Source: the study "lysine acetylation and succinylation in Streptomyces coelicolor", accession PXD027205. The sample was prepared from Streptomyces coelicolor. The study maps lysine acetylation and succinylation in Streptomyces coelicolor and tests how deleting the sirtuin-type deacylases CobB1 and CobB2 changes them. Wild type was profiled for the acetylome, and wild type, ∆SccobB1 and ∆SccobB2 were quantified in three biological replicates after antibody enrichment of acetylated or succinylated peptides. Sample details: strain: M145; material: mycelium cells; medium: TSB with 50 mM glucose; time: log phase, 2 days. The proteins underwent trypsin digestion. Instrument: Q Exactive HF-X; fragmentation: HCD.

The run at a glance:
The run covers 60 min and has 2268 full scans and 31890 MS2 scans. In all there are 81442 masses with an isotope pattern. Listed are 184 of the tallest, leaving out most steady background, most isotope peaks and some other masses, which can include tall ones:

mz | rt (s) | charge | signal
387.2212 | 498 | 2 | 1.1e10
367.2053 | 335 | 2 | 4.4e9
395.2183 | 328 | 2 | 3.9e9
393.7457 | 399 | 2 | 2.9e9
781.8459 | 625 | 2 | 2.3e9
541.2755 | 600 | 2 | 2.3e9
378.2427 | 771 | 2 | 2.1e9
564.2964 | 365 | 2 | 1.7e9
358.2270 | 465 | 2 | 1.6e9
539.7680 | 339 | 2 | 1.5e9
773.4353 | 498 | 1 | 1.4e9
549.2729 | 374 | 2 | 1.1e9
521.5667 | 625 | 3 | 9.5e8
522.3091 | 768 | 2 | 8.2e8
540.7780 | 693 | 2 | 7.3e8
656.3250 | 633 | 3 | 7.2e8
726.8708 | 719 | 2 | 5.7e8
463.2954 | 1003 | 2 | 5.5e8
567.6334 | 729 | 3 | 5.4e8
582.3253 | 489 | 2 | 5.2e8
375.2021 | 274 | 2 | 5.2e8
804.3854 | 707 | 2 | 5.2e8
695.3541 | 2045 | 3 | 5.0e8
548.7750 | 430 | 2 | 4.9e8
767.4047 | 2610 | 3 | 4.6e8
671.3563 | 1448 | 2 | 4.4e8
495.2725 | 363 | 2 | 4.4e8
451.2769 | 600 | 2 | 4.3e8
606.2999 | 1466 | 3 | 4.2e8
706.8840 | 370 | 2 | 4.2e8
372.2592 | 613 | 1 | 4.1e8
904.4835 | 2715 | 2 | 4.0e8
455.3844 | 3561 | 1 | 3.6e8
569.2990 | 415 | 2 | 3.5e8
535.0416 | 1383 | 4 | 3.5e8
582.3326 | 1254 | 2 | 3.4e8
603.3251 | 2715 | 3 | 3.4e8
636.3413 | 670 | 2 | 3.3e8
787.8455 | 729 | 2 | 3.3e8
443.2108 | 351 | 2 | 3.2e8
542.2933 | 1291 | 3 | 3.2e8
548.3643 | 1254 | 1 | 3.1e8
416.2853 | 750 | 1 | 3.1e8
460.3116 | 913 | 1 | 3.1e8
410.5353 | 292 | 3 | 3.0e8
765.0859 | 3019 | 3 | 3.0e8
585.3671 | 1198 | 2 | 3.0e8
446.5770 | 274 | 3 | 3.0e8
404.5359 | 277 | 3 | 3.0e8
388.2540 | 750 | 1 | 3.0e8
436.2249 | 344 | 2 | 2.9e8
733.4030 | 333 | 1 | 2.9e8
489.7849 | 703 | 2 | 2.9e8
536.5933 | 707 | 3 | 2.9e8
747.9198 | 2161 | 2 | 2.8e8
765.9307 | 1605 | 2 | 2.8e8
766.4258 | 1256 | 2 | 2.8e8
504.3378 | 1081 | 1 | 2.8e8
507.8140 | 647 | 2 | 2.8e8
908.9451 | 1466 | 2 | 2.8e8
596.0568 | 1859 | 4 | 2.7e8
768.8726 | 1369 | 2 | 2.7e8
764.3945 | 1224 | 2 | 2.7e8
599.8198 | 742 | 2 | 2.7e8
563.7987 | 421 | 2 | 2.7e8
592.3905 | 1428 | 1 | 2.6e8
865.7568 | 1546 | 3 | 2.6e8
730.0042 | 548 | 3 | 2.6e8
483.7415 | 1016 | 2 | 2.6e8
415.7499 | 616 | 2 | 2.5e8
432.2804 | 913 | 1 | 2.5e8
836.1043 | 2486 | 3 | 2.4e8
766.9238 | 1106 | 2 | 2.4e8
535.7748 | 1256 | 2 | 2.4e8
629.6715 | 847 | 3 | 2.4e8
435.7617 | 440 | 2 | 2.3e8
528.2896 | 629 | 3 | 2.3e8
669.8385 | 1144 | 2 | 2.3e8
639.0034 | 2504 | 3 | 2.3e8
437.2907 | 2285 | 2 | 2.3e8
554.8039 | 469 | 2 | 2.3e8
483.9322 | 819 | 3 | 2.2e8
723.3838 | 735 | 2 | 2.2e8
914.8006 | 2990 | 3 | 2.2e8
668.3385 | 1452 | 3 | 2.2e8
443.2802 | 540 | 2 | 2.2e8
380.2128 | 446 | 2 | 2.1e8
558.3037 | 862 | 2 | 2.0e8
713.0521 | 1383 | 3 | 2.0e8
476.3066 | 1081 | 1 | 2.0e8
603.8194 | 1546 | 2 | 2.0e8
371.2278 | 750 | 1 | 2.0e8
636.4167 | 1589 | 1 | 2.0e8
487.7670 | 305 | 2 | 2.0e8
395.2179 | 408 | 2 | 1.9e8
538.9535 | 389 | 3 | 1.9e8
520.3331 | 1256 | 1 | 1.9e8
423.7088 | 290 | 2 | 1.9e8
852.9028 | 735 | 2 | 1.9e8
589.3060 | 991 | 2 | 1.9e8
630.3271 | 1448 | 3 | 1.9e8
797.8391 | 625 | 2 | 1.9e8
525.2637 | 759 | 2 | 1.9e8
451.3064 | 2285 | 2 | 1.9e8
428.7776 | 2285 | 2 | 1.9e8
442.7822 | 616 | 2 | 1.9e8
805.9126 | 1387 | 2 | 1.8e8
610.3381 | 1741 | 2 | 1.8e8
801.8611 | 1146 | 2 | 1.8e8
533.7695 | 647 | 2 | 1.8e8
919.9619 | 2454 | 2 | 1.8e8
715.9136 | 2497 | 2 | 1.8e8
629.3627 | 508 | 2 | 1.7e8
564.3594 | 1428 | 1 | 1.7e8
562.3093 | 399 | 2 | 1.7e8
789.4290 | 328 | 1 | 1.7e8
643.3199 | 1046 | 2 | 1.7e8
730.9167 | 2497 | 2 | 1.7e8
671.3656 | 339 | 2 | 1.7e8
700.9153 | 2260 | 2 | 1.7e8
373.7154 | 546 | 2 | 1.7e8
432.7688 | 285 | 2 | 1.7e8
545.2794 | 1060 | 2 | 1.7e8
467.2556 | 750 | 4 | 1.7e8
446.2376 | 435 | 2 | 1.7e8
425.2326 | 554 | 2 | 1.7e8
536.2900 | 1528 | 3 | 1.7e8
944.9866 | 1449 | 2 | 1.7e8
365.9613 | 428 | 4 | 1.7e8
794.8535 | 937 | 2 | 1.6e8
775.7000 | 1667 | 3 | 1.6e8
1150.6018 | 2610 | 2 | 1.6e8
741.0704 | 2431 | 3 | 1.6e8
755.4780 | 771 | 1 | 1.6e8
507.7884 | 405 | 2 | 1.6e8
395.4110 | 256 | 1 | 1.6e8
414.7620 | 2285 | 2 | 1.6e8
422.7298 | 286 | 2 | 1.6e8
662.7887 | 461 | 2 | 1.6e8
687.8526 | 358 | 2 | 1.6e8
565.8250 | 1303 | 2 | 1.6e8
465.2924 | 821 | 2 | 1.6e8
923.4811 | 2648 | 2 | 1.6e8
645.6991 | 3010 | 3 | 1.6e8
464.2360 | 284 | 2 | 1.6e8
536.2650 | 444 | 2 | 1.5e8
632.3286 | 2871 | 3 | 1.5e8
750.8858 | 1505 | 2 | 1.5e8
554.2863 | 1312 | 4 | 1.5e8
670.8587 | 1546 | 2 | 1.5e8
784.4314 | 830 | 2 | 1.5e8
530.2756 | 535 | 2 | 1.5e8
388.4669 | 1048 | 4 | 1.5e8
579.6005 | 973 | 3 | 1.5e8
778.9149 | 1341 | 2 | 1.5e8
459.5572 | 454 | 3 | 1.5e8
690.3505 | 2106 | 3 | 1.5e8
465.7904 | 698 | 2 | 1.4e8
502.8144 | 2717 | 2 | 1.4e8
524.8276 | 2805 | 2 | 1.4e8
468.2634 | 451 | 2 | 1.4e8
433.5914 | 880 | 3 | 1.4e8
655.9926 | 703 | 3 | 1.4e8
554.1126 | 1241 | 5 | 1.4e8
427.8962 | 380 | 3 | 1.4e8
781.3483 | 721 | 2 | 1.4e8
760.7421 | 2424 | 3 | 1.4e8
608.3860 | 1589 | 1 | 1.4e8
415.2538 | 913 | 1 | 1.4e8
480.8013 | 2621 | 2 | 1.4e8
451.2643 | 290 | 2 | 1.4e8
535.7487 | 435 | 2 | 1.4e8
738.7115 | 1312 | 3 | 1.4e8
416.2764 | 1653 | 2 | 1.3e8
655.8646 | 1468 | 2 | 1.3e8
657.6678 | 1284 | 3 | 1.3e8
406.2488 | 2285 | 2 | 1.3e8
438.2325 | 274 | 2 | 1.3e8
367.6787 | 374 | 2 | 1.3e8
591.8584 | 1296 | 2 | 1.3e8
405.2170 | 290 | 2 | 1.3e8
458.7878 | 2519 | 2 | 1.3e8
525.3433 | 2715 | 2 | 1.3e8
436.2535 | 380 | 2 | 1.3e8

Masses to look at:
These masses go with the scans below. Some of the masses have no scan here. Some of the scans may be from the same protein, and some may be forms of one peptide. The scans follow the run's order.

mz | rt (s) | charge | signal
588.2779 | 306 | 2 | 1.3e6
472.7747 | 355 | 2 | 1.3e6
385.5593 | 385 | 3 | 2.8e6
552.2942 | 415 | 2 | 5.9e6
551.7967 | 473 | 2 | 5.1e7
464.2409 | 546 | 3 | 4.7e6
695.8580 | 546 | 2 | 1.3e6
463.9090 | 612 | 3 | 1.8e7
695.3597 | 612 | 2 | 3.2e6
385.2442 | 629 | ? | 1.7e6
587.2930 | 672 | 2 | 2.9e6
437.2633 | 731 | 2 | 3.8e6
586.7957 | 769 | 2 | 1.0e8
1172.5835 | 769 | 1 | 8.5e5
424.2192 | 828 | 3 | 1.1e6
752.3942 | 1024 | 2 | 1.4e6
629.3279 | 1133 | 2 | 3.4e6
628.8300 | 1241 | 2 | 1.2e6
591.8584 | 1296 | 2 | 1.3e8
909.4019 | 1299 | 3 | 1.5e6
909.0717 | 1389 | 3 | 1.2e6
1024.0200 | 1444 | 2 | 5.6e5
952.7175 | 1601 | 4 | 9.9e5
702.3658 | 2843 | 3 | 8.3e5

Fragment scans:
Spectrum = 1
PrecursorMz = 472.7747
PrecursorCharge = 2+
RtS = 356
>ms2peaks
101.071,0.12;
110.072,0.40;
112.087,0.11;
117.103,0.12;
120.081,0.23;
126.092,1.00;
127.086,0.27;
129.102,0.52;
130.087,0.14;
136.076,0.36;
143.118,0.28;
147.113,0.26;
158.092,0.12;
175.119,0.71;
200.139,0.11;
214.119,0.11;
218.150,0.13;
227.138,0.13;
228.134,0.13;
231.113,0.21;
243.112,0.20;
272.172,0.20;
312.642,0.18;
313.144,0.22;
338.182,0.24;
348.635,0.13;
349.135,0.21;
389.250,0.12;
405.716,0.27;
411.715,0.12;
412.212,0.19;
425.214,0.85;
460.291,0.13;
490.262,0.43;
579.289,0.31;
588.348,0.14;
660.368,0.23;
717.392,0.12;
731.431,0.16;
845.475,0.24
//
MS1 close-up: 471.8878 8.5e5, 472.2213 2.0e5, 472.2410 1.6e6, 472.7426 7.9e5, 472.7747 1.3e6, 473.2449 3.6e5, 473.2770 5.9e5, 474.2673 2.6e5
Ions assigned: 147.113 [y1] | 218.150 [y2] | 731.431 [y6] | 845.475 [y7] | 214.119 [b2] | 129.102 [y1-H2O] | 130.087 [y1-NH3] | 200.139 [y2-H2O] | 126.092 [immonium K(ac)-NH3] | 143.118 [immonium K(ac)]
Suggested sequence: VNEK[Acetyl]TLAK
Conf.: very likely
From: Isoprenyl transferase 1 (uppS1, Q9L2H4)

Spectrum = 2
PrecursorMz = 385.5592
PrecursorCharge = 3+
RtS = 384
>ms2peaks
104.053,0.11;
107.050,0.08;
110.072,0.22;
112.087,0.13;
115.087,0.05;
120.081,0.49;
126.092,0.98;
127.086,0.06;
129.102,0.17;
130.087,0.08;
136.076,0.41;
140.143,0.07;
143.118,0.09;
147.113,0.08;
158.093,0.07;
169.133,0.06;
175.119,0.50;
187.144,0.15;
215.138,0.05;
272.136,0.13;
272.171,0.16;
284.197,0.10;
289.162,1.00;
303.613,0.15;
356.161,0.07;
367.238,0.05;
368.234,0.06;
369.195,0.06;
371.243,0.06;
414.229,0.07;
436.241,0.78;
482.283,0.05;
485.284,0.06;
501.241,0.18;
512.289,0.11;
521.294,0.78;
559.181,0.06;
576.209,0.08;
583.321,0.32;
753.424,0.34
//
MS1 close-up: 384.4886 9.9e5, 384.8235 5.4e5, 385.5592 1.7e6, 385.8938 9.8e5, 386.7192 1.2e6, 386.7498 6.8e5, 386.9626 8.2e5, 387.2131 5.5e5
Ions assigned: 175.119 [y1] | 289.162 [y2] | 501.241 [y4] | 436.241 [y7 2+] | 521.294 [y8 2+] | 284.197 [b2] | 158.093 [y1-NH3] | 272.136 [y2-NH3] | 512.289 [y8-H2O 2+] | 367.238 [b3-H2O] | 187.144 [TL-CO internal] | 215.138 [TL internal] | 371.243 [TLR internal] | 112.087 [immonium R-NH3] | 126.092 [immonium K(ac)-NH3] | 143.118 [immonium K(ac)]
Suggested sequence: LK[Acetyl]TLRPDNR
Conf.: very likely
From: Hydrolase (SCO5466, Q9L1D9)

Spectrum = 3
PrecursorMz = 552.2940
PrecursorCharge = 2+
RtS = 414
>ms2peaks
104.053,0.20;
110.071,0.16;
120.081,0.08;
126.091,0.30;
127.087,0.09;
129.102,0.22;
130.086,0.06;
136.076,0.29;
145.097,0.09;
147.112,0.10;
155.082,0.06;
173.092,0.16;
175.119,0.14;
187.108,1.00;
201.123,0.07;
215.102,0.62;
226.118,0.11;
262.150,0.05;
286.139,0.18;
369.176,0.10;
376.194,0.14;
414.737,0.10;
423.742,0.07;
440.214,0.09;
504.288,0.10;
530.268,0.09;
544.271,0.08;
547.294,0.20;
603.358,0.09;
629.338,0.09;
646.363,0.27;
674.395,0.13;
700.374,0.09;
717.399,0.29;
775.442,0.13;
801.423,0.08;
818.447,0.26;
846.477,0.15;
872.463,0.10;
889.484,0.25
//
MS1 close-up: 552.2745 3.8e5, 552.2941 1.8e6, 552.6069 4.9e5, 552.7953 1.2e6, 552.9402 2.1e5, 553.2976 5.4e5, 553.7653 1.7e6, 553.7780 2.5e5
Ions assigned: 175.119 [y1] | 262.150 [y2] | 376.194 [y3] | 547.294 [y4] | 646.363 [y5] | 717.399 [y6] | 818.447 [y7] | 889.484 [y8] | 215.102 [b2] | 286.139 [b3] | 530.268 [y4-NH3] | 629.338 [y5-NH3] | 700.374 [y6-NH3] | 801.423 [y7-NH3] | 872.463 [y8-NH3] | 369.176 [b4-H2O] | 440.214 [b5-H2O] | 187.108 [a2] | 145.097 [AT-CO internal] | 155.082 [AT-H2O internal] | 173.092 [AT internal]
Suggested sequence: DVATAVK[Carbamyl]NSR
Conf.: very likely
From: Small ribosomal subunit protein bS18A (rpsR1, P66470)

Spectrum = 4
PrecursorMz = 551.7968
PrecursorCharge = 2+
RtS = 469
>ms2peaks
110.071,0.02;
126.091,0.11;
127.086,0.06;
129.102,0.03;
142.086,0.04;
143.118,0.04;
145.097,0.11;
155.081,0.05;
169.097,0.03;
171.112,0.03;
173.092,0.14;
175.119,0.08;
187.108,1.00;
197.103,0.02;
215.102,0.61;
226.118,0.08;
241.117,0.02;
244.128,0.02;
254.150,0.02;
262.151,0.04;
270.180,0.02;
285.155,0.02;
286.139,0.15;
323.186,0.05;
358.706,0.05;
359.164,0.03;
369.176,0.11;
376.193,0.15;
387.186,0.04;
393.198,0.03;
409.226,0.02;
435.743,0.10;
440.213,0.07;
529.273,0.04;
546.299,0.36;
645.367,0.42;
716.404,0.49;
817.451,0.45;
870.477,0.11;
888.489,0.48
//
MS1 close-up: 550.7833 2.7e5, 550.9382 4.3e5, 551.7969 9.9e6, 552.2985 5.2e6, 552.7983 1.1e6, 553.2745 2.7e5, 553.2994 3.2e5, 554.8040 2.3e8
Against scan 3, this peptide measures about 0.99 Da lighter. Shared peaks include that scan's b2, b3, y1, y2 and y3. Moved by the same mass: that scan's y4 to 546.299, y5 to 645.367, y6 to 716.404, y7 to 817.451, y8 to 888.489.
Ions assigned: 175.119 [y1] | 262.151 [y2] | 376.193 [y3] | 546.299 [y4] | 645.367 [y5] | 323.186 [y5 2+] | 716.404 [y6] | 358.706 [y6 2+] | 817.451 [y7] | 409.226 [y7 2+] | 888.489 [y8] | 215.102 [b2] | 286.139 [b3] | 387.186 [b4] | 359.164 [y3-NH3] | 529.273 [y4-NH3] | 870.477 [y8-H2O] | 435.743 [y8-H2O 2+] | 369.176 [b4-H2O] | 440.213 [b5-H2O] | 187.108 [a2] | 145.097 [AT-CO internal] | 155.081 [AT-H2O internal] | 171.112 [VA internal] | 173.092 [AT internal] | 226.118 [ATA-H2O internal] | 244.128 [ATA internal] | 270.180 [VK[Acetyl] internal] | 285.155 [K[Acetyl]N internal] | 126.091 [immonium K(ac)-NH3] | 143.118 [immonium K(ac)]
Suggested sequence: DVATAVK[Acetyl]NSR
Conf.: near certain
From: Small ribosomal subunit protein bS18A (rpsR1, P66470)

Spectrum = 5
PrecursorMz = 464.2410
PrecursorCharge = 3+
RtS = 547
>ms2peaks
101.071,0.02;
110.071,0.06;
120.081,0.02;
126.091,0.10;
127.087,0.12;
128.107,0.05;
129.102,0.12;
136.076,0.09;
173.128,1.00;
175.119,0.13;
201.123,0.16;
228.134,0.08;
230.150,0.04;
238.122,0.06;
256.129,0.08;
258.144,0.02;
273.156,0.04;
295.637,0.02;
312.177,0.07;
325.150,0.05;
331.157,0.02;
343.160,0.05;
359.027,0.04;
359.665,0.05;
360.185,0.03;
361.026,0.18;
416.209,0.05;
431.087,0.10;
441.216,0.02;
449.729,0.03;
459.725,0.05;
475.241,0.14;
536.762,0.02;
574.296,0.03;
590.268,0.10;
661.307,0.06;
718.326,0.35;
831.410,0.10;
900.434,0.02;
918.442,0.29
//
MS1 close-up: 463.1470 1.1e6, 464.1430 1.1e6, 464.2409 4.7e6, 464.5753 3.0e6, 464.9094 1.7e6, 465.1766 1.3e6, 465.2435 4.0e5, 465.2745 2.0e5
Ions assigned: 175.119 [y1] | 312.177 [y2] | 475.241 [y3] | 238.122 [y3 2+] | 590.268 [y4] | 295.637 [y4 2+] | 661.307 [y5] | 331.157 [y5 2+] | 718.326 [y6] | 359.665 [y6 2+] | 831.410 [y7] | 416.209 [y7 2+] | 918.442 [y8] | 459.725 [y8 2+] | 201.123 [b2] | 900.434 [y8-H2O] | 449.729 [b9-NH3 2+] | 173.128 [a2] | 230.150 [K[Acetyl]S-CO internal] | 258.144 [K[Acetyl]S internal] | 110.071 [immonium H] | 126.091 [immonium K(ac)-NH3] | 136.076 [immonium Y]
Suggested sequence: SITK[Acetyl]SLGADYHR at M+1
Conf.: very likely
From: Peptidyl-tRNA hydrolase (pth, Q9K3T8)

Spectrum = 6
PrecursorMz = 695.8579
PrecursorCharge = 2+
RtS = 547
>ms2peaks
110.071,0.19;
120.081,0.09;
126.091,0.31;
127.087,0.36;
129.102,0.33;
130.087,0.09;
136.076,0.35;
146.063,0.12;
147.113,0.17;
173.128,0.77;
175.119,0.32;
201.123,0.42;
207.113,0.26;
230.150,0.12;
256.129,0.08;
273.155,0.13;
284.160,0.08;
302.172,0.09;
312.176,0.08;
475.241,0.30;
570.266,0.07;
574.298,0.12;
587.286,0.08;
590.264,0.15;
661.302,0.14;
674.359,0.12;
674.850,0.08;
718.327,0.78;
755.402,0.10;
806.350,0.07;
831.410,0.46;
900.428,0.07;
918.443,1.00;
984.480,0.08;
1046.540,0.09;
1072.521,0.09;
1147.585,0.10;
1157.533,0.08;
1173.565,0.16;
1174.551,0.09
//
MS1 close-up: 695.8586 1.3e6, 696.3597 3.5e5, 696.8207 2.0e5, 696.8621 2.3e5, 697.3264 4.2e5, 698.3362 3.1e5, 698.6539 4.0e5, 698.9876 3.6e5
Ions assigned: 175.119 [y1] | 312.176 [y2] | 475.241 [y3] | 590.264 [y4] | 661.302 [y5] | 718.327 [y6] | 831.410 [y7] | 918.443 [y8] | 201.123 [b2] | 302.172 [b3] | 900.428 [y8-H2O] | 284.160 [b3-H2O] | 173.128 [a2] | 110.071 [immonium H] | 126.091 [immonium K(ac)-NH3] | 136.076 [immonium Y]
Suggested sequence: SITK[Acetyl]SLGADYHR at M+1
Conf.: very likely
From: Peptidyl-tRNA hydrolase (pth, Q9K3T8)

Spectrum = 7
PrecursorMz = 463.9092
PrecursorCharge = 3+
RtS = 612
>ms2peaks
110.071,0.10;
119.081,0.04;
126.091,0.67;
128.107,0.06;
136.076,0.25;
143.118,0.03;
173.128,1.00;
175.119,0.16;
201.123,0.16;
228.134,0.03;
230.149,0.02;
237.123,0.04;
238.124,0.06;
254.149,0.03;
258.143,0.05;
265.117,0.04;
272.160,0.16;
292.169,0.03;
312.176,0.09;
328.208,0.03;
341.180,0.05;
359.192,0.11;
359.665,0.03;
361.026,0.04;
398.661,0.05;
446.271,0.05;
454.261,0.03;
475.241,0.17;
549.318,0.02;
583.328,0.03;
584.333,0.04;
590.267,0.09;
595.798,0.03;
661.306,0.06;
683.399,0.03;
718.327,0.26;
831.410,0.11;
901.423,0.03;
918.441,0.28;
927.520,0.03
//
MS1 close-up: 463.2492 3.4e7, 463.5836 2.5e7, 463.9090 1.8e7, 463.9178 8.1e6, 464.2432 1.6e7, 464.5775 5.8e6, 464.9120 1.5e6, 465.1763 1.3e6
Ions assigned: 175.119 [y1] | 312.176 [y2] | 475.241 [y3] | 238.124 [y3 2+] | 590.267 [y4] | 661.306 [y5] | 718.327 [y6] | 359.665 [y6 2+] | 831.410 [y7] | 918.441 [y8] | 201.123 [b2] | 901.423 [y8-NH3] | 454.261 [b4-H2O] | 173.128 [a2] | 230.149 [K[Acetyl]S-CO internal] | 254.149 [TK[Acetyl]-H2O internal] | 258.143 [K[Acetyl]S internal] | 272.160 [TK[Acetyl] internal] | 341.180 [TK[Acetyl]S-H2O internal] | 359.192 [TK[Acetyl]S internal] | 110.071 [immonium H] | 126.091 [immonium K(ac)-NH3] | 136.076 [immonium Y] | 143.118 [immonium K(ac)]
Suggested sequence: SITK[Acetyl]SLGADYHR
Conf.: near certain
From: Peptidyl-tRNA hydrolase (pth, Q9K3T8)

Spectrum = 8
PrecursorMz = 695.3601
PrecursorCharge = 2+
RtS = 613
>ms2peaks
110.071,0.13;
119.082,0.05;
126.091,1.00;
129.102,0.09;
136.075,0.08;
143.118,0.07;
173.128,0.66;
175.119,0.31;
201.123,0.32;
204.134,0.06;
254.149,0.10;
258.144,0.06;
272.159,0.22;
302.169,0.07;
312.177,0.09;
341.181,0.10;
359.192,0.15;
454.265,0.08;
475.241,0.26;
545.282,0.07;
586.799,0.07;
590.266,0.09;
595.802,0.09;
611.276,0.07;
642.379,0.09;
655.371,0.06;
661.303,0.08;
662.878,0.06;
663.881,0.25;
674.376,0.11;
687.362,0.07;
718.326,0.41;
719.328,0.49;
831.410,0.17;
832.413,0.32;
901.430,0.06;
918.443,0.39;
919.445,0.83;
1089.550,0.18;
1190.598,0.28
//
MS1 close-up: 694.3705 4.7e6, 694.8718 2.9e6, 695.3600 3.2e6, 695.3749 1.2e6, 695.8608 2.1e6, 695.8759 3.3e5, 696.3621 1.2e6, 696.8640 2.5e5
The same neutral mass as scan 7, in a different charge state and at about the same time. Recurring here: scan 7's y1, y2, y3, y4, y5, y6, y7 and y8.
Ions assigned: 175.119 [y1] | 312.177 [y2] | 475.241 [y3] | 590.266 [y4] | 661.303 [y5] | 718.326 [y6] | 831.410 [y7] | 918.443 [y8] | 201.123 [b2] | 302.169 [b3] | 454.265 [b4-H2O] | 655.371 [b6-NH3] | 173.128 [a2] | 254.149 [TK[Acetyl]-H2O internal] | 258.144 [K[Acetyl]S internal] | 272.159 [TK[Acetyl] internal] | 341.181 [TK[Acetyl]S-H2O internal] | 359.192 [TK[Acetyl]S internal] | 110.071 [immonium H] | 126.091 [immonium K(ac)-NH3] | 136.075 [immonium Y] | 143.118 [immonium K(ac)]
Suggested sequence: SITK[Acetyl]SLGADYHR
Conf.: near certain
From: Peptidyl-tRNA hydrolase (pth, Q9K3T8)

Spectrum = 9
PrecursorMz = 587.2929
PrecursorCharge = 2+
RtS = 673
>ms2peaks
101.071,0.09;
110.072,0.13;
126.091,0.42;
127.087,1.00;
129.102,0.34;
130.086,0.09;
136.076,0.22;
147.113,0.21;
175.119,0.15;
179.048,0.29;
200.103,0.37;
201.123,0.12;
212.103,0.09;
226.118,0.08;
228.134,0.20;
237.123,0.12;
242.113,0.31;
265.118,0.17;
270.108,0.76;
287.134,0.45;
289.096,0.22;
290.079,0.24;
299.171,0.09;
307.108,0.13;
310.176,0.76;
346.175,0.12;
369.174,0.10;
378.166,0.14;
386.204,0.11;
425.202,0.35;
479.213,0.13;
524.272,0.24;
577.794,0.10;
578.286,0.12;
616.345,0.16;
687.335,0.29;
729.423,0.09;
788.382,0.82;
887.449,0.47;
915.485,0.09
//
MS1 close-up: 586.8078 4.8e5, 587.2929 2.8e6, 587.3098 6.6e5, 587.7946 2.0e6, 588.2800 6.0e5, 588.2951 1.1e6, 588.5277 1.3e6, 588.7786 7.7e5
Ions assigned: 147.113 [y1] | 310.176 [y2] | 425.202 [y3] | 524.272 [y4] | 687.335 [y5] | 788.382 [y6] | 887.449 [y7] | 287.134 [b2] | 386.204 [b3] | 129.102 [y1-H2O] | 130.086 [y1-NH3] | 270.108 [b2-NH3] | 369.174 [b3-NH3] | 578.286 [parent-H2O 2+] | 201.123 [VT internal] | 237.123 [TY-CO internal] | 265.118 [TY internal] | 378.166 [YVD internal] | 479.213 [TYVD internal] | 136.076 [immonium Y]
Suggested sequence: DK[Carbamyl]VTYVDYK
Conf.: very likely
From: Small ribosomal subunit protein bS18A (rpsR1, P66470)

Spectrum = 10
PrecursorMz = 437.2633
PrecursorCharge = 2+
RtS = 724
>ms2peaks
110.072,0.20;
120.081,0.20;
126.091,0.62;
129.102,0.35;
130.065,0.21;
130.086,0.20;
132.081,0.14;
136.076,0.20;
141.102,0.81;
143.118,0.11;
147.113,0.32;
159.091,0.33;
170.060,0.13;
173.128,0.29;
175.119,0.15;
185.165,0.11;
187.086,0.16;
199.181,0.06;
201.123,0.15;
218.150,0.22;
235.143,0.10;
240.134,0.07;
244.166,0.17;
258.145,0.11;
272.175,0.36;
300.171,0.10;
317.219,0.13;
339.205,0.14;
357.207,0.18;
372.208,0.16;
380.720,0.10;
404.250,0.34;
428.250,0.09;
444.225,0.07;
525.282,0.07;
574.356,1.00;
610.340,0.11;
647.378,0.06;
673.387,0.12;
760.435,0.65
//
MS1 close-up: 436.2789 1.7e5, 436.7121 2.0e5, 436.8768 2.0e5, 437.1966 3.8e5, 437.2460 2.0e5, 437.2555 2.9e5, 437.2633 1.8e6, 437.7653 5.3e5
Ions assigned: 147.113 [y1] | 218.150 [y2] | 317.219 [y3] | 404.250 [y4] | 574.356 [y5] | 760.435 [y6] | 380.720 [y6 2+] | 300.171 [b2] | 129.102 [y1-H2O] | 130.086 [y1-NH3] | 201.123 [y2-NH3] | 372.208 [y6-NH3 2+] | 272.175 [a2] | 240.134 [K[Acetyl]S-H2O internal] | 258.145 [K[Acetyl]S internal] | 428.250 [K[Acetyl]SVA internal] | 444.225 [WK[Acetyl]S internal] | 126.091 [immonium K(ac)-NH3] | 143.118 [immonium K(ac)] | 159.091 [immonium W]
Suggested sequence: LWK[Acetyl]SVAK
Conf.: near certain
From: Isoprenyl transferase 1 (uppS1, Q9L2H4)

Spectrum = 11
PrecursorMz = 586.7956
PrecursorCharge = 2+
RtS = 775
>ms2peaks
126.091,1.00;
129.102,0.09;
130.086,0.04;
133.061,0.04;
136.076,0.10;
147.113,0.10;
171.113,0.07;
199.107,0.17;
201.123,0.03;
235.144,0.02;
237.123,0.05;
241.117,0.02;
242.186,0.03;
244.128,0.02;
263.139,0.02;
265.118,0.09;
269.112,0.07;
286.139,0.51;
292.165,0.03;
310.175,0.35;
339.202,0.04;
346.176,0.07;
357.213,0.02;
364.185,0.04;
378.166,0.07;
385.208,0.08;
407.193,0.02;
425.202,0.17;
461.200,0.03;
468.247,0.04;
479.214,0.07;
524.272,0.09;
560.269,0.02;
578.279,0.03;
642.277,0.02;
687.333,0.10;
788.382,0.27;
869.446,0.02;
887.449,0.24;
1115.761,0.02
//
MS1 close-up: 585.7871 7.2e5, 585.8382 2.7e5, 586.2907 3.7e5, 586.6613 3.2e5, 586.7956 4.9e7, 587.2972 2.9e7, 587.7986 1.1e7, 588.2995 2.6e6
Compared with scan 9, the neutral mass is about 0.99 Da lighter. The peaks in common include that scan's y1, y2, y3, y4, y5, y6 and y7. Moved by the same mass: scan 9's b2 to 286.139, b3 to 385.208.
Ions assigned: 147.113 [y1] | 310.175 [y2] | 425.202 [y3] | 524.272 [y4] | 687.333 [y5] | 788.382 [y6] | 887.449 [y7] | 286.139 [b2] | 385.208 [b3] | 129.102 [y1-H2O] | 130.086 [y1-NH3] | 292.165 [y2-H2O] | 407.193 [y3-H2O] | 869.446 [y7-H2O] | 269.112 [b2-NH3] | 468.247 [b4-H2O] | 357.213 [a3] | 578.279 [parent-NH3 2+] | 201.123 [VT internal] | 235.144 [YV-CO internal] | 237.123 [TY-CO internal] | 263.139 [YV internal] | 265.118 [TY internal] | 346.176 [VTY-H2O internal] | 364.185 [VTY internal] | 378.166 [YVD internal] | 479.214 [TYVD internal] | 126.091 [immonium K(ac)-NH3] | 136.076 [immonium Y]
Suggested sequence: DK[Acetyl]VTYVDYK
Conf.: near certain
From: Small ribosomal subunit protein bS18A (rpsR1, P66470)

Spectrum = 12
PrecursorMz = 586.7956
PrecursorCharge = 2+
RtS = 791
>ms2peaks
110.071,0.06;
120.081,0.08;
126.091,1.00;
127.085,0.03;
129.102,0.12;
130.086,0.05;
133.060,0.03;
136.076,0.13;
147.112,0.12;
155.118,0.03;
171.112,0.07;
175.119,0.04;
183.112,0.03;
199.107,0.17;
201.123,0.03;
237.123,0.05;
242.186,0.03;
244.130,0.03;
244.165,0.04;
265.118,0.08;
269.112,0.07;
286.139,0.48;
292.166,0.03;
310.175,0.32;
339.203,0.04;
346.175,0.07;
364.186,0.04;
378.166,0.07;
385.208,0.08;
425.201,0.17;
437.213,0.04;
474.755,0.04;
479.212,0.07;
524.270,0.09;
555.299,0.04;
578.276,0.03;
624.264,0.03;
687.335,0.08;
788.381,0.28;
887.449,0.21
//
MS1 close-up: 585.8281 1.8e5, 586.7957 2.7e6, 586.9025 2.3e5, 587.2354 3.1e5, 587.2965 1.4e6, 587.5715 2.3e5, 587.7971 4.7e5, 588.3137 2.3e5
Same precursor as scan 11 and at about the same time. The peaks in common include that scan's b3, y1, y2, y3, y4, y5, y6 and y7.
Ions assigned: 147.112 [y1] | 310.175 [y2] | 425.201 [y3] | 524.270 [y4] | 687.335 [y5] | 788.381 [y6] | 887.449 [y7] | 286.139 [b2] | 385.208 [b3] | 129.102 [y1-H2O] | 130.086 [y1-NH3] | 292.166 [y2-H2O] | 269.112 [b2-NH3] | 578.276 [parent-NH3 2+] | 183.112 [VT-H2O internal] | 201.123 [VT internal] | 237.123 [TY-CO internal] | 265.118 [TY internal] | 346.175 [VTY-H2O internal] | 364.186 [VTY internal] | 378.166 [YVD internal] | 479.212 [TYVD internal] | 126.091 [immonium K(ac)-NH3] | 136.076 [immonium Y]
Suggested sequence: DK[Acetyl]VTYVDYK
Conf.: near certain
From: Small ribosomal subunit protein bS18A (rpsR1, P66470)

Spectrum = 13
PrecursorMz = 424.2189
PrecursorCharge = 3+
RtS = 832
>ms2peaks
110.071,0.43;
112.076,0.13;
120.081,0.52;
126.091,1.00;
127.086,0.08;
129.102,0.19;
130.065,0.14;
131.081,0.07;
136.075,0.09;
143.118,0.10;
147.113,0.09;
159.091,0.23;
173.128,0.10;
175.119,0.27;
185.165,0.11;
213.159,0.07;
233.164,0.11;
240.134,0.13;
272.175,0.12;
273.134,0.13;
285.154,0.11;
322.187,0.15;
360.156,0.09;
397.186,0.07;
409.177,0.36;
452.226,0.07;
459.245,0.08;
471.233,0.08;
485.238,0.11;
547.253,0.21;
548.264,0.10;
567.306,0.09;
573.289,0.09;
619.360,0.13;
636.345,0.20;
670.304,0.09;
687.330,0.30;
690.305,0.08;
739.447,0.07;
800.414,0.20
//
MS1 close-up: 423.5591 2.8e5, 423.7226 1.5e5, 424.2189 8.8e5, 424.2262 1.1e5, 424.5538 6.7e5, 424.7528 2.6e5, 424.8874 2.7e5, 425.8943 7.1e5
Ions assigned: 175.119 [y1] | 322.187 [y2] | 459.245 [y3] | 573.289 [y4] | 687.330 [y5] | 800.414 [y6] | 285.154 [b2] | 471.233 [b3] | 670.304 [y5-NH3] | 485.238 [y7-NH3 2+] | 143.118 [a1] | 110.071 [immonium H] | 120.081 [immonium F] | 126.091 [immonium K(ac)-NH3] | 159.091 [immonium W]
Suggested sequence: K[Acetyl]NWINNHFR
Conf.: near certain
From: UPF0182 protein SCO5204 (SCO5204, Q9FCI4)

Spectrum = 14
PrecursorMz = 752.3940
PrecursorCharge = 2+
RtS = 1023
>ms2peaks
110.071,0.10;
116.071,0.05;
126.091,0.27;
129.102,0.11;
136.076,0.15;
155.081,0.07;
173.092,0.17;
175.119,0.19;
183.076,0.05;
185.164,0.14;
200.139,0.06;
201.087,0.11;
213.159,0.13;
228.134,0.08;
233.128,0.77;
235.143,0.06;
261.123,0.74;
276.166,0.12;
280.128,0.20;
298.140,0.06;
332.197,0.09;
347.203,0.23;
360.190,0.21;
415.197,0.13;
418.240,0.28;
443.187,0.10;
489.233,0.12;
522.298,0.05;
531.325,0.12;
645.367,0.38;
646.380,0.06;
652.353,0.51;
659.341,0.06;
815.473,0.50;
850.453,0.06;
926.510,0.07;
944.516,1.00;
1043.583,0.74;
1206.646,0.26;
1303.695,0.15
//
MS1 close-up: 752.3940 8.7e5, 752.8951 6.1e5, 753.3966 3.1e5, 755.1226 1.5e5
Ions assigned: 175.119 [y1] | 276.166 [y2] | 347.203 [y3] | 418.240 [y4] | 531.325 [y5] | 645.367 [y6] | 815.473 [y7] | 944.516 [y8] | 1043.583 [y9] | 522.298 [y9 2+] | 1206.646 [y10] | 1303.695 [y11] | 652.353 [y11 2+] | 201.087 [b2] | 298.140 [b3] | 926.510 [y8-H2O] | 183.076 [b2-H2O] | 280.128 [b3-H2O] | 173.092 [a2] | 200.139 [NL-CO internal] | 228.134 [NL internal] | 233.128 [PY-CO internal] | 261.123 [PY internal] | 360.190 [PYV internal] | 489.233 [PYVE internal] | 659.341 [PYVEK[Acetyl] internal] | 126.091 [immonium K(ac)-NH3] | 136.076 [immonium Y]
Suggested sequence: EAPYVEK[Acetyl]NLAATR
Conf.: near certain
From: UPF0182 protein SCO5204 (SCO5204, Q9FCI4)

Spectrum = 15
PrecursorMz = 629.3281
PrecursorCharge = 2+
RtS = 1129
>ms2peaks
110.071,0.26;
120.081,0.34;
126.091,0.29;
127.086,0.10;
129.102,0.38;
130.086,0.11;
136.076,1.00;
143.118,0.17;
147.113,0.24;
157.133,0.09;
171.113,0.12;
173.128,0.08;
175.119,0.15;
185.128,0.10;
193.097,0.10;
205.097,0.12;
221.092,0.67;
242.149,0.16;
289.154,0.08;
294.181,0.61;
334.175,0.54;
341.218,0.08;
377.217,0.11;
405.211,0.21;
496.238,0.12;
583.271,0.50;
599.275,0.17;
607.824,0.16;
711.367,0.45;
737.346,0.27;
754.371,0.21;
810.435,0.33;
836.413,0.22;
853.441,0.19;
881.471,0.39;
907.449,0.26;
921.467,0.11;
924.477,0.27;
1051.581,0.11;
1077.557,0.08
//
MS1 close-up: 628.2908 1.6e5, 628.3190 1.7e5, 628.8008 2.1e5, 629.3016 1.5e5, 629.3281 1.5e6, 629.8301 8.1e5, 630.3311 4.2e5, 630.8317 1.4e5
Ions assigned: 147.113 [y1] | 294.181 [y2] | 496.238 [y4] | 583.271 [y5] | 754.371 [y6] | 853.441 [y7] | 924.477 [y8] | 221.092 [b2] | 334.175 [b3] | 405.211 [b4] | 129.102 [y1-H2O] | 130.086 [y1-NH3] | 737.346 [y6-NH3] | 836.413 [y7-NH3] | 907.449 [y8-NH3] | 1077.557 [y10-NH3] | 193.097 [a2] | 377.217 [a4] | 143.118 [GL-CO internal] | 157.133 [LA-CO internal] | 171.113 [GL internal] | 185.128 [LA internal] | 242.149 [GLA internal] | 341.218 [GLAV internal] | 120.081 [immonium F] | 136.076 [immonium Y]
Suggested sequence: YGLAVK[Carbamyl]SSDFK
Conf.: very likely
From: UPF0182 protein SCO5204 (SCO5204, Q9FCI4)

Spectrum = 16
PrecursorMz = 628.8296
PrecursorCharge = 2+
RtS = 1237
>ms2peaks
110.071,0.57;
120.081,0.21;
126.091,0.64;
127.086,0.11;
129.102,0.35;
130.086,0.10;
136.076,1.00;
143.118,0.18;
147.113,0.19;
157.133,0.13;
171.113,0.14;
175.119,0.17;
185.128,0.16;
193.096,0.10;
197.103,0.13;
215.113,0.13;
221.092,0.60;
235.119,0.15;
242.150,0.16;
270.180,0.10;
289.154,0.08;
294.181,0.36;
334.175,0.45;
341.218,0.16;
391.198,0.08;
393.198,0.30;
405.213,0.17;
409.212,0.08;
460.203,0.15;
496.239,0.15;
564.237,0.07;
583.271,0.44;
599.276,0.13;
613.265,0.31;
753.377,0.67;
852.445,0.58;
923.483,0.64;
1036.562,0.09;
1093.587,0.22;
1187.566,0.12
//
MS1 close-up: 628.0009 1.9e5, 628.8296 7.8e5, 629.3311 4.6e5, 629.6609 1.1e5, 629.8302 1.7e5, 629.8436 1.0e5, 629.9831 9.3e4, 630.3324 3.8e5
Relative to scan 15, this peptide measures about 1.00 Da lighter. The peaks in common include that scan's b2, b3, b4, y1, y2, y4 and y5. Shifted by that mass: scan 15's y6 to 753.377, y7 to 852.445, y8 to 923.483.
Ions assigned: 147.113 [y1] | 294.181 [y2] | 409.212 [y3] | 496.239 [y4] | 583.271 [y5] | 753.377 [y6] | 852.445 [y7] | 923.483 [y8] | 1036.562 [y9] | 1093.587 [y10] | 221.092 [b2] | 334.175 [b3] | 405.213 [b4] | 129.102 [y1-H2O] | 130.086 [y1-NH3] | 391.198 [y3-H2O] | 193.096 [a2] | 157.133 [LA-CO internal] | 171.113 [GL internal] | 185.128 [LA internal] | 242.150 [GLA internal] | 270.180 [VK[Acetyl] internal] | 341.218 [AVK[Acetyl] internal] | 460.203 [K[Acetyl]SSD internal] | 120.081 [immonium F] | 126.091 [immonium K(ac)-NH3] | 136.076 [immonium Y] | 143.118 [immonium K(ac)]
Suggested sequence: YGLAVK[Acetyl]SSDFK
Conf.: near certain
From: UPF0182 protein SCO5204 (SCO5204, Q9FCI4)

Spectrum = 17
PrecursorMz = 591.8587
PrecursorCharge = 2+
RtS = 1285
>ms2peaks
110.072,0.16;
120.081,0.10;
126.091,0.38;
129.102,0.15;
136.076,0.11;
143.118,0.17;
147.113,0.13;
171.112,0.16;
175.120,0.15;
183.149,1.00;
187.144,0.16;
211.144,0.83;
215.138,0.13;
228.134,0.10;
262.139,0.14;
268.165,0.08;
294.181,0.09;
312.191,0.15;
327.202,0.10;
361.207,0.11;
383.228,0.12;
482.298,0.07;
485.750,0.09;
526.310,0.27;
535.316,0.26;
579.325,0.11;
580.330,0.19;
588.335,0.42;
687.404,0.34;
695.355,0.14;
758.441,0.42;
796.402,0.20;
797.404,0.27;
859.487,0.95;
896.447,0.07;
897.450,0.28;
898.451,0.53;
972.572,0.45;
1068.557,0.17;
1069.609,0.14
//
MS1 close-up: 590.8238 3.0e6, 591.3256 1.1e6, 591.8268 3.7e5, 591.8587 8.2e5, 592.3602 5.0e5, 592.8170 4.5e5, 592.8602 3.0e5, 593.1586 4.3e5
Ions assigned: 147.113 [y1] | 262.139 [y2] | 361.207 [y3] | 588.335 [y5] | 687.404 [y6] | 758.441 [y7] | 859.487 [y8] | 972.572 [y9] | 535.316 [y10 2+] | 211.144 [b2] | 129.102 [y1-H2O] | 526.310 [y10-H2O 2+] | 183.149 [a2] | 171.112 [AV internal] | 187.144 [LT-CO internal] | 215.138 [LT internal] | 228.134 [GK[Acetyl] internal] | 294.181 [PLT-H2O internal] | 312.191 [PLT internal] | 327.202 [VGK[Acetyl] internal] | 383.228 [PLTA internal] | 482.298 [PLTAV internal] | 126.091 [immonium K(ac)-NH3] | 143.118 [immonium K(ac)]
Suggested sequence: LPLTAVGK[Acetyl]VDK
Conf.: near certain
From: AMP-binding ligase (SCO7681, Q9EWP6)

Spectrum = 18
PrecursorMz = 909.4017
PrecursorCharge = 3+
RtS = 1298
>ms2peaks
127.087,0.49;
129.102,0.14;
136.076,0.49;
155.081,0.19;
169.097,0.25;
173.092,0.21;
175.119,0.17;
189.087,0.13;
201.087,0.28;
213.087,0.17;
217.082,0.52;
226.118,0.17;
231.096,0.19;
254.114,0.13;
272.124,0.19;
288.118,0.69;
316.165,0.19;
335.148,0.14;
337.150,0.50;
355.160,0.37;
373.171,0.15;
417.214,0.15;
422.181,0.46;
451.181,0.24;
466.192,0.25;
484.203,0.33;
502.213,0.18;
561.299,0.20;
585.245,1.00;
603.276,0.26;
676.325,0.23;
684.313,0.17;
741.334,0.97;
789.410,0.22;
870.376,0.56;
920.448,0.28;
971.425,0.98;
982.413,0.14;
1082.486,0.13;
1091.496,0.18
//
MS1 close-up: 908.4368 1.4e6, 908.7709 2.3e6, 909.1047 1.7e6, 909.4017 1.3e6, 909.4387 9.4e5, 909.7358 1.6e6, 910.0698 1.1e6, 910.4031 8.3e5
Ions assigned: 175.119 [y1] | 335.148 [y2] | 422.181 [y3] | 585.245 [y4] | 684.313 [y5] | 741.334 [y6] | 870.376 [y7] | 971.425 [y8] | 201.087 [b2] | 272.124 [b3] | 373.171 [b4] | 502.213 [b5] | 254.114 [b3-H2O] | 355.160 [b4-H2O] | 484.203 [b5-H2O] | 173.092 [a2] | 169.097 [PA internal] | 189.087 [TD-CO internal] | 213.087 [TE-H2O internal] | 217.082 [TD internal] | 231.096 [TE internal] | 288.118 [TGE internal] | 316.165 [PAF internal] | 417.214 [PAFT internal] | 451.181 [TGEY internal] | 603.276 [PAFTGE internal] | 136.076 [immonium Y]
Suggested sequence: EAATEPAFTGEYTDTK[Carbamyl]TEGVYSC[Carbamidomethyl]R
Conf.: very likely
From: peptide-methionine (R)-S-oxide reductase (SCO6061, Q9X828)

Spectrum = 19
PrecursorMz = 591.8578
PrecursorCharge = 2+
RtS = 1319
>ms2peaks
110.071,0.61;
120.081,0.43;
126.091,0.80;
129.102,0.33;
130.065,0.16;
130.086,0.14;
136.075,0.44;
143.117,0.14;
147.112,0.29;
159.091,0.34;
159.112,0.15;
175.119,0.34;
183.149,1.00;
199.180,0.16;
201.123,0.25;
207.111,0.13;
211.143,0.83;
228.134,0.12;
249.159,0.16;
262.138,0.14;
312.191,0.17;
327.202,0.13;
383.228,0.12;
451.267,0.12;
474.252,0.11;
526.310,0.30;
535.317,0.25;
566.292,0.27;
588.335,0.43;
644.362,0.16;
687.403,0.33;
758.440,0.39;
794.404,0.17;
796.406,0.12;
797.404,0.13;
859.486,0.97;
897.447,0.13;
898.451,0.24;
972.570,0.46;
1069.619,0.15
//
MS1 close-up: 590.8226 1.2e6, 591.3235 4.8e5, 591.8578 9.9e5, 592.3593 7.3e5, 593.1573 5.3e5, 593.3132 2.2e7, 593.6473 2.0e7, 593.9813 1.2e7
Same precursor as scan 17. Shared peaks include that scan's y1, y2, y5, y6, y7, y8, y9 and y10 2+.
Ions assigned: 147.112 [y1] | 262.138 [y2] | 588.335 [y5] | 687.403 [y6] | 758.440 [y7] | 859.486 [y8] | 972.570 [y9] | 1069.619 [y10] | 535.317 [y10 2+] | 211.143 [b2] | 129.102 [y1-H2O] | 130.086 [y1-NH3] | 526.310 [y10-H2O 2+] | 183.149 [a2] | 228.134 [GK[Acetyl] internal] | 312.191 [PLT internal] | 327.202 [VGK[Acetyl] internal] | 383.228 [PLTA internal] | 126.091 [immonium K(ac)-NH3] | 143.117 [immonium K(ac)]
Suggested sequence: LPLTAVGK[Acetyl]VDK
Conf.: near certain
From: AMP-binding ligase (SCO7681, Q9EWP6)

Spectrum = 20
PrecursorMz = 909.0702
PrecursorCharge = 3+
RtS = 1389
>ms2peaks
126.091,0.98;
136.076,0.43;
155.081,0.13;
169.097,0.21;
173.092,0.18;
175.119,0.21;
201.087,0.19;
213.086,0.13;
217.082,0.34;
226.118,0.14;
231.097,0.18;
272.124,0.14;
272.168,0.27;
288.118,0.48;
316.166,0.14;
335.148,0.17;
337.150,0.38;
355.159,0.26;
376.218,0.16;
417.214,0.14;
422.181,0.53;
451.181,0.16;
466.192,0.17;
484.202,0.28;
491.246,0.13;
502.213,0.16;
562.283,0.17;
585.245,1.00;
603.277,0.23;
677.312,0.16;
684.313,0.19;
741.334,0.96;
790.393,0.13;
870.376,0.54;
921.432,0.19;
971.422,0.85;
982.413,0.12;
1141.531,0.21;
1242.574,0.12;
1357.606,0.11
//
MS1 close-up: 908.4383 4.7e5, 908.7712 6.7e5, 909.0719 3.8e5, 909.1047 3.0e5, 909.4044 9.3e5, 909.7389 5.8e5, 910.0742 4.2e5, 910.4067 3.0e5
Relative to scan 18, this peptide measures about 0.99 Da lighter. The peaks in common include scan 18's y1, y2, y3, y4, y5, y6, y7 and y8.
Ions assigned: 175.119 [y1] | 335.148 [y2] | 422.181 [y3] | 585.245 [y4] | 684.313 [y5] | 741.334 [y6] | 870.376 [y7] | 971.422 [y8] | 1141.531 [y9] | 1242.574 [y10] | 1357.606 [y11] | 201.087 [b2] | 272.124 [b3] | 502.213 [b5] | 355.159 [b4-H2O] | 484.202 [b5-H2O] | 173.092 [a2] | 169.097 [PA internal] | 213.086 [TE-H2O internal] | 217.082 [TD internal] | 231.097 [TE internal] | 288.118 [TGE internal] | 316.166 [PAF internal] | 417.214 [PAFT internal] | 451.181 [TGEY internal] | 603.277 [PAFTGE internal] | 126.091 [immonium K(ac)-NH3] | 136.076 [immonium Y]
Suggested sequence: EAATEPAFTGEYTDTK[Acetyl]TEGVYSC[Carbamidomethyl]R
Conf.: near certain
From: peptide-methionine (R)-S-oxide reductase (SCO6061, Q9X828)

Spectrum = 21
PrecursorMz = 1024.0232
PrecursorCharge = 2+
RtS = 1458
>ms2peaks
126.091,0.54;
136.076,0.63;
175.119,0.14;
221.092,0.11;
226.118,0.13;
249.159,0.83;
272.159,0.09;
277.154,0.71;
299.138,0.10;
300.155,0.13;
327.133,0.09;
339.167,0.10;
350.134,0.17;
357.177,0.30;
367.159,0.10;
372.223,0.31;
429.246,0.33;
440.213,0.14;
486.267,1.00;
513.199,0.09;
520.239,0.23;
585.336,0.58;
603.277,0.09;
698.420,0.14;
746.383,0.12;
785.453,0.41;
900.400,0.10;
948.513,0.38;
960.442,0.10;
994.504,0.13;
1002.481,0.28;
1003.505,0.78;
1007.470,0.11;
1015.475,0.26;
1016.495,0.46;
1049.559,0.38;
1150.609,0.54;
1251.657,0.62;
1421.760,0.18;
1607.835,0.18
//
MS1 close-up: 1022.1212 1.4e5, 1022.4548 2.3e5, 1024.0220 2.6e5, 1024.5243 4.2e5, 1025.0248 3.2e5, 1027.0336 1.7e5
Ions assigned: 372.223 [y3] | 429.246 [y4] | 486.267 [y5] | 585.336 [y6] | 698.420 [y7] | 785.453 [y8] | 948.513 [y9] | 1049.559 [y10] | 1150.609 [y11] | 1251.657 [y12] | 1421.760 [y13] | 1607.835 [y15] | 277.154 [b2] | 440.213 [b3] | 249.159 [a2] | 221.092 [YG internal] | 226.118 [PQ internal] | 272.159 [K[Acetyl]T internal] | 299.138 [YY-CO internal] | 300.155 [EK[Acetyl] internal] | 327.133 [YY internal] | 339.167 [GEK[Acetyl]-H2O internal] | 350.134 [YGE internal] | 357.177 [GEK[Acetyl] internal] | 513.199 [YYGE internal] | 520.239 [YGEK[Acetyl] internal] | 126.091 [immonium K(ac)-NH3] | 136.076 [immonium Y]
Suggested sequence: IYYGEK[Acetyl]TTTYSIVGGPQK
Conf.: near certain
From: UPF0182 protein SCO5204 (SCO5204, Q9FCI4)

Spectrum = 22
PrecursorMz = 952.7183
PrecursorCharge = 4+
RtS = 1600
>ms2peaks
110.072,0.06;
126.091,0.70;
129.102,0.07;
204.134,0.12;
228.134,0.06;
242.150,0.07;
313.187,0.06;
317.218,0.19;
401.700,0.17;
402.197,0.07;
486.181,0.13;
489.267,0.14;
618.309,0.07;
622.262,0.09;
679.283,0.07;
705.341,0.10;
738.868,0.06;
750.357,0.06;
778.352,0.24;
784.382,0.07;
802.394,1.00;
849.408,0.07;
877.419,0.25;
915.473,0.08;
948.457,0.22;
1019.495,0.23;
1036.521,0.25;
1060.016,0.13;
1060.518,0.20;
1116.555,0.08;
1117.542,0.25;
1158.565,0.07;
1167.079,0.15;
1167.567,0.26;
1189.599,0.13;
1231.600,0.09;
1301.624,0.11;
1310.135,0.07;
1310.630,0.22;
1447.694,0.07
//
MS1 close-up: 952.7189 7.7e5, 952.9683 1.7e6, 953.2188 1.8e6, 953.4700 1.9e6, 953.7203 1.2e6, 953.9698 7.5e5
Ions assigned: 204.134 [y2] | 317.218 [y3] | 489.267 [y5] | 618.309 [y6] | 705.341 [y7] | 802.394 [y8] | 401.700 [y8 2+] | 915.473 [y9] | 1116.555 [y11] | 1117.542 [y21 2+] | 1310.135 [y25 2+] | 622.262 [b5] | 679.283 [b6] | 778.352 [b7] | 877.419 [b8] | 948.457 [b9] | 1019.495 [b10] | 1189.599 [b11] | 1060.016 [b20 2+] | 1231.600 [b23 2+] | 129.102 [y1-H2O] | 784.382 [y8-H2O] | 1301.624 [y25-NH3 2+] | 750.357 [a7] | 228.134 [K[Acetyl]G internal] | 242.150 [AK[Acetyl] internal] | 313.187 [AAK[Acetyl] internal] | 486.181 [PSEGD internal] | 110.072 [immonium H] | 126.091 [immonium K(ac)-NH3] | 1060.518 [b20 2+ isotope]
Suggested sequence: YTHGYGVVAAK[Acetyl]GTQVDSEGRPVFTESNLPSEGDLGK
Conf.: near certain
From: UPF0182 protein SCO5204 (SCO5204, Q9FCI4)

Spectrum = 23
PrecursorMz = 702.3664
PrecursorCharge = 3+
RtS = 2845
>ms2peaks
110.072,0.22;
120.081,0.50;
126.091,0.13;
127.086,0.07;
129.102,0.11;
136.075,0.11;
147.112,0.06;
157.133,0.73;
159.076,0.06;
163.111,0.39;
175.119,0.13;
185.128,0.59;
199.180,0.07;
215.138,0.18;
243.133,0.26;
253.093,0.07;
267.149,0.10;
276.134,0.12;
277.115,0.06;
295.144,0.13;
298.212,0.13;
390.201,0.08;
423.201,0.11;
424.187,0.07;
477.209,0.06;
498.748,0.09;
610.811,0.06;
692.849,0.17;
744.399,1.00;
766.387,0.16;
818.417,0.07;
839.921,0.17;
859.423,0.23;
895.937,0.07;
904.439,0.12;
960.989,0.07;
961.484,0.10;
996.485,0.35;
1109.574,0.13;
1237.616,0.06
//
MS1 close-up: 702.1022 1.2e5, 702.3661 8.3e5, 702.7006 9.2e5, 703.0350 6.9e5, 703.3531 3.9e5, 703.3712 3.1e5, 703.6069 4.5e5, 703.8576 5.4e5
Ions assigned: 175.119 [y1] | 744.399 [y6] | 859.423 [y7] | 996.485 [y8] | 498.748 [y8 2+] | 1109.574 [y9] | 1237.616 [y10] | 692.849 [y11 2+] | 766.387 [y12 2+] | 839.921 [y13 2+] | 904.439 [y14 2+] | 960.989 [y15 2+] | 185.128 [b2] | 298.212 [b3] | 610.811 [y10-NH3 2+] | 895.937 [y14-NH3 2+] | 157.133 [a2] | 215.138 [LE-CO internal] | 243.133 [LE internal] | 253.093 [HD internal] | 267.149 [FF-CO internal] | 276.134 [FQ internal] | 295.144 [FF internal] | 390.201 [LEF internal] | 423.201 [FFQ internal] | 424.187 [EFF internal] | 110.072 [immonium H] | 120.081 [immonium F] | 126.091 [immonium K(ac)-NH3] | 961.484 [y15 2+ isotope]
Suggested sequence: ALLEFFFQIHDPSTK[Acetyl]NR
Conf.: near certain
From: Peptide methionine sulfoxide reductase MsrA (msrA, Q9EWF7)

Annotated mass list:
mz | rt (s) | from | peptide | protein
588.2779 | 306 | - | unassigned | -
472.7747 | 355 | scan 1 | VNEK[Acetyl]TLAK | uppS1
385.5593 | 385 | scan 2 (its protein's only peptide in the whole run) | LK[Acetyl]TLRPDNR | Hydrolase (Q9L1D9) (rests on one peptide)
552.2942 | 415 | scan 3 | DVATAVK[Carbamyl]NSR | rpsR1
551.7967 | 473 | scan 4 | DVATAVK[Acetyl]NSR | rpsR1
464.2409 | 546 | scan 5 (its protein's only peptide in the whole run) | SITK[Acetyl]SLGADYHR at M+1 | pth (rests on one peptide)
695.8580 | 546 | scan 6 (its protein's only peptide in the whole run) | SITK[Acetyl]SLGADYHR at M+1 | pth (rests on one peptide)
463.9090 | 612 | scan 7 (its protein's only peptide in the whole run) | SITK[Acetyl]SLGADYHR | pth (rests on one peptide)
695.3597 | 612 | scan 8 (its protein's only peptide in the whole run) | SITK[Acetyl]SLGADYHR | pth (rests on one peptide)
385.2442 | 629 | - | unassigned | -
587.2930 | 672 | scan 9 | DK[Carbamyl]VTYVDYK | rpsR1
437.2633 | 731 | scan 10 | LWK[Acetyl]SVAK | uppS1
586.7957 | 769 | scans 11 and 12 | DK[Acetyl]VTYVDYK | rpsR1
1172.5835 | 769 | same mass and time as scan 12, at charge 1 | DK[Acetyl]VTYVDYK | rpsR1
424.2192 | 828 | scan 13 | K[Acetyl]NWINNHFR | SCO5204
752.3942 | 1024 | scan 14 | EAPYVEK[Acetyl]NLAATR | SCO5204
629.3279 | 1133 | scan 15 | YGLAVK[Carbamyl]SSDFK | SCO5204
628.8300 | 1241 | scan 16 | YGLAVK[Acetyl]SSDFK | SCO5204
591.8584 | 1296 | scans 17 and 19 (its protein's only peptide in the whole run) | LPLTAVGK[Acetyl]VDK | AMP-binding ligase (Q9EWP6) (rests on one peptide)
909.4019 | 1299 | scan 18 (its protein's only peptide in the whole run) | EAATEPAFTGEYTDTK[Carbamyl]TEGVYSC[Carbamidomethyl]R | peptide-methionine (R)-S-oxide reductase (Q9X828) (rests on one peptide)
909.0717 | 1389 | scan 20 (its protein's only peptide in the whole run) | EAATEPAFTGEYTDTK[Acetyl]TEGVYSC[Carbamidomethyl]R | peptide-methionine (R)-S-oxide reductase (Q9X828) (rests on one peptide)
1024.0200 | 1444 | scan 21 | IYYGEK[Acetyl]TTTYSIVGGPQK | SCO5204
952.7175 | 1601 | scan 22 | YTHGYGVVAAK[Acetyl]GTQVDSEGRPVFTESNLPSEGDLGK | SCO5204
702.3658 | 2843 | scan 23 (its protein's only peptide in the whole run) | ALLEFFFQIHDPSTK[Acetyl]NR | msrA (rests on one peptide)

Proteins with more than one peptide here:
- Scans 1 and 10: 2 peptides of Isoprenyl transferase 1 (uppS1, Q9L2H4). These scans cover residues 132-138 and 188-195 of its 277 residues.
- Scans 3, 4, 9, 11 and 12: 2 peptides of Small ribosomal subunit protein bS18A (rpsR1, P66470). These scans cover residues 19-27 and 57-66 of its 78 residues.
- Scans 13, 14, 15, 16, 21 and 22: 5 peptides of UPF0182 protein SCO5204 (SCO5204, Q9FCI4). These scans cover residues 240-250, 331-343, 435-479 and 484-501 of its 1000 residues.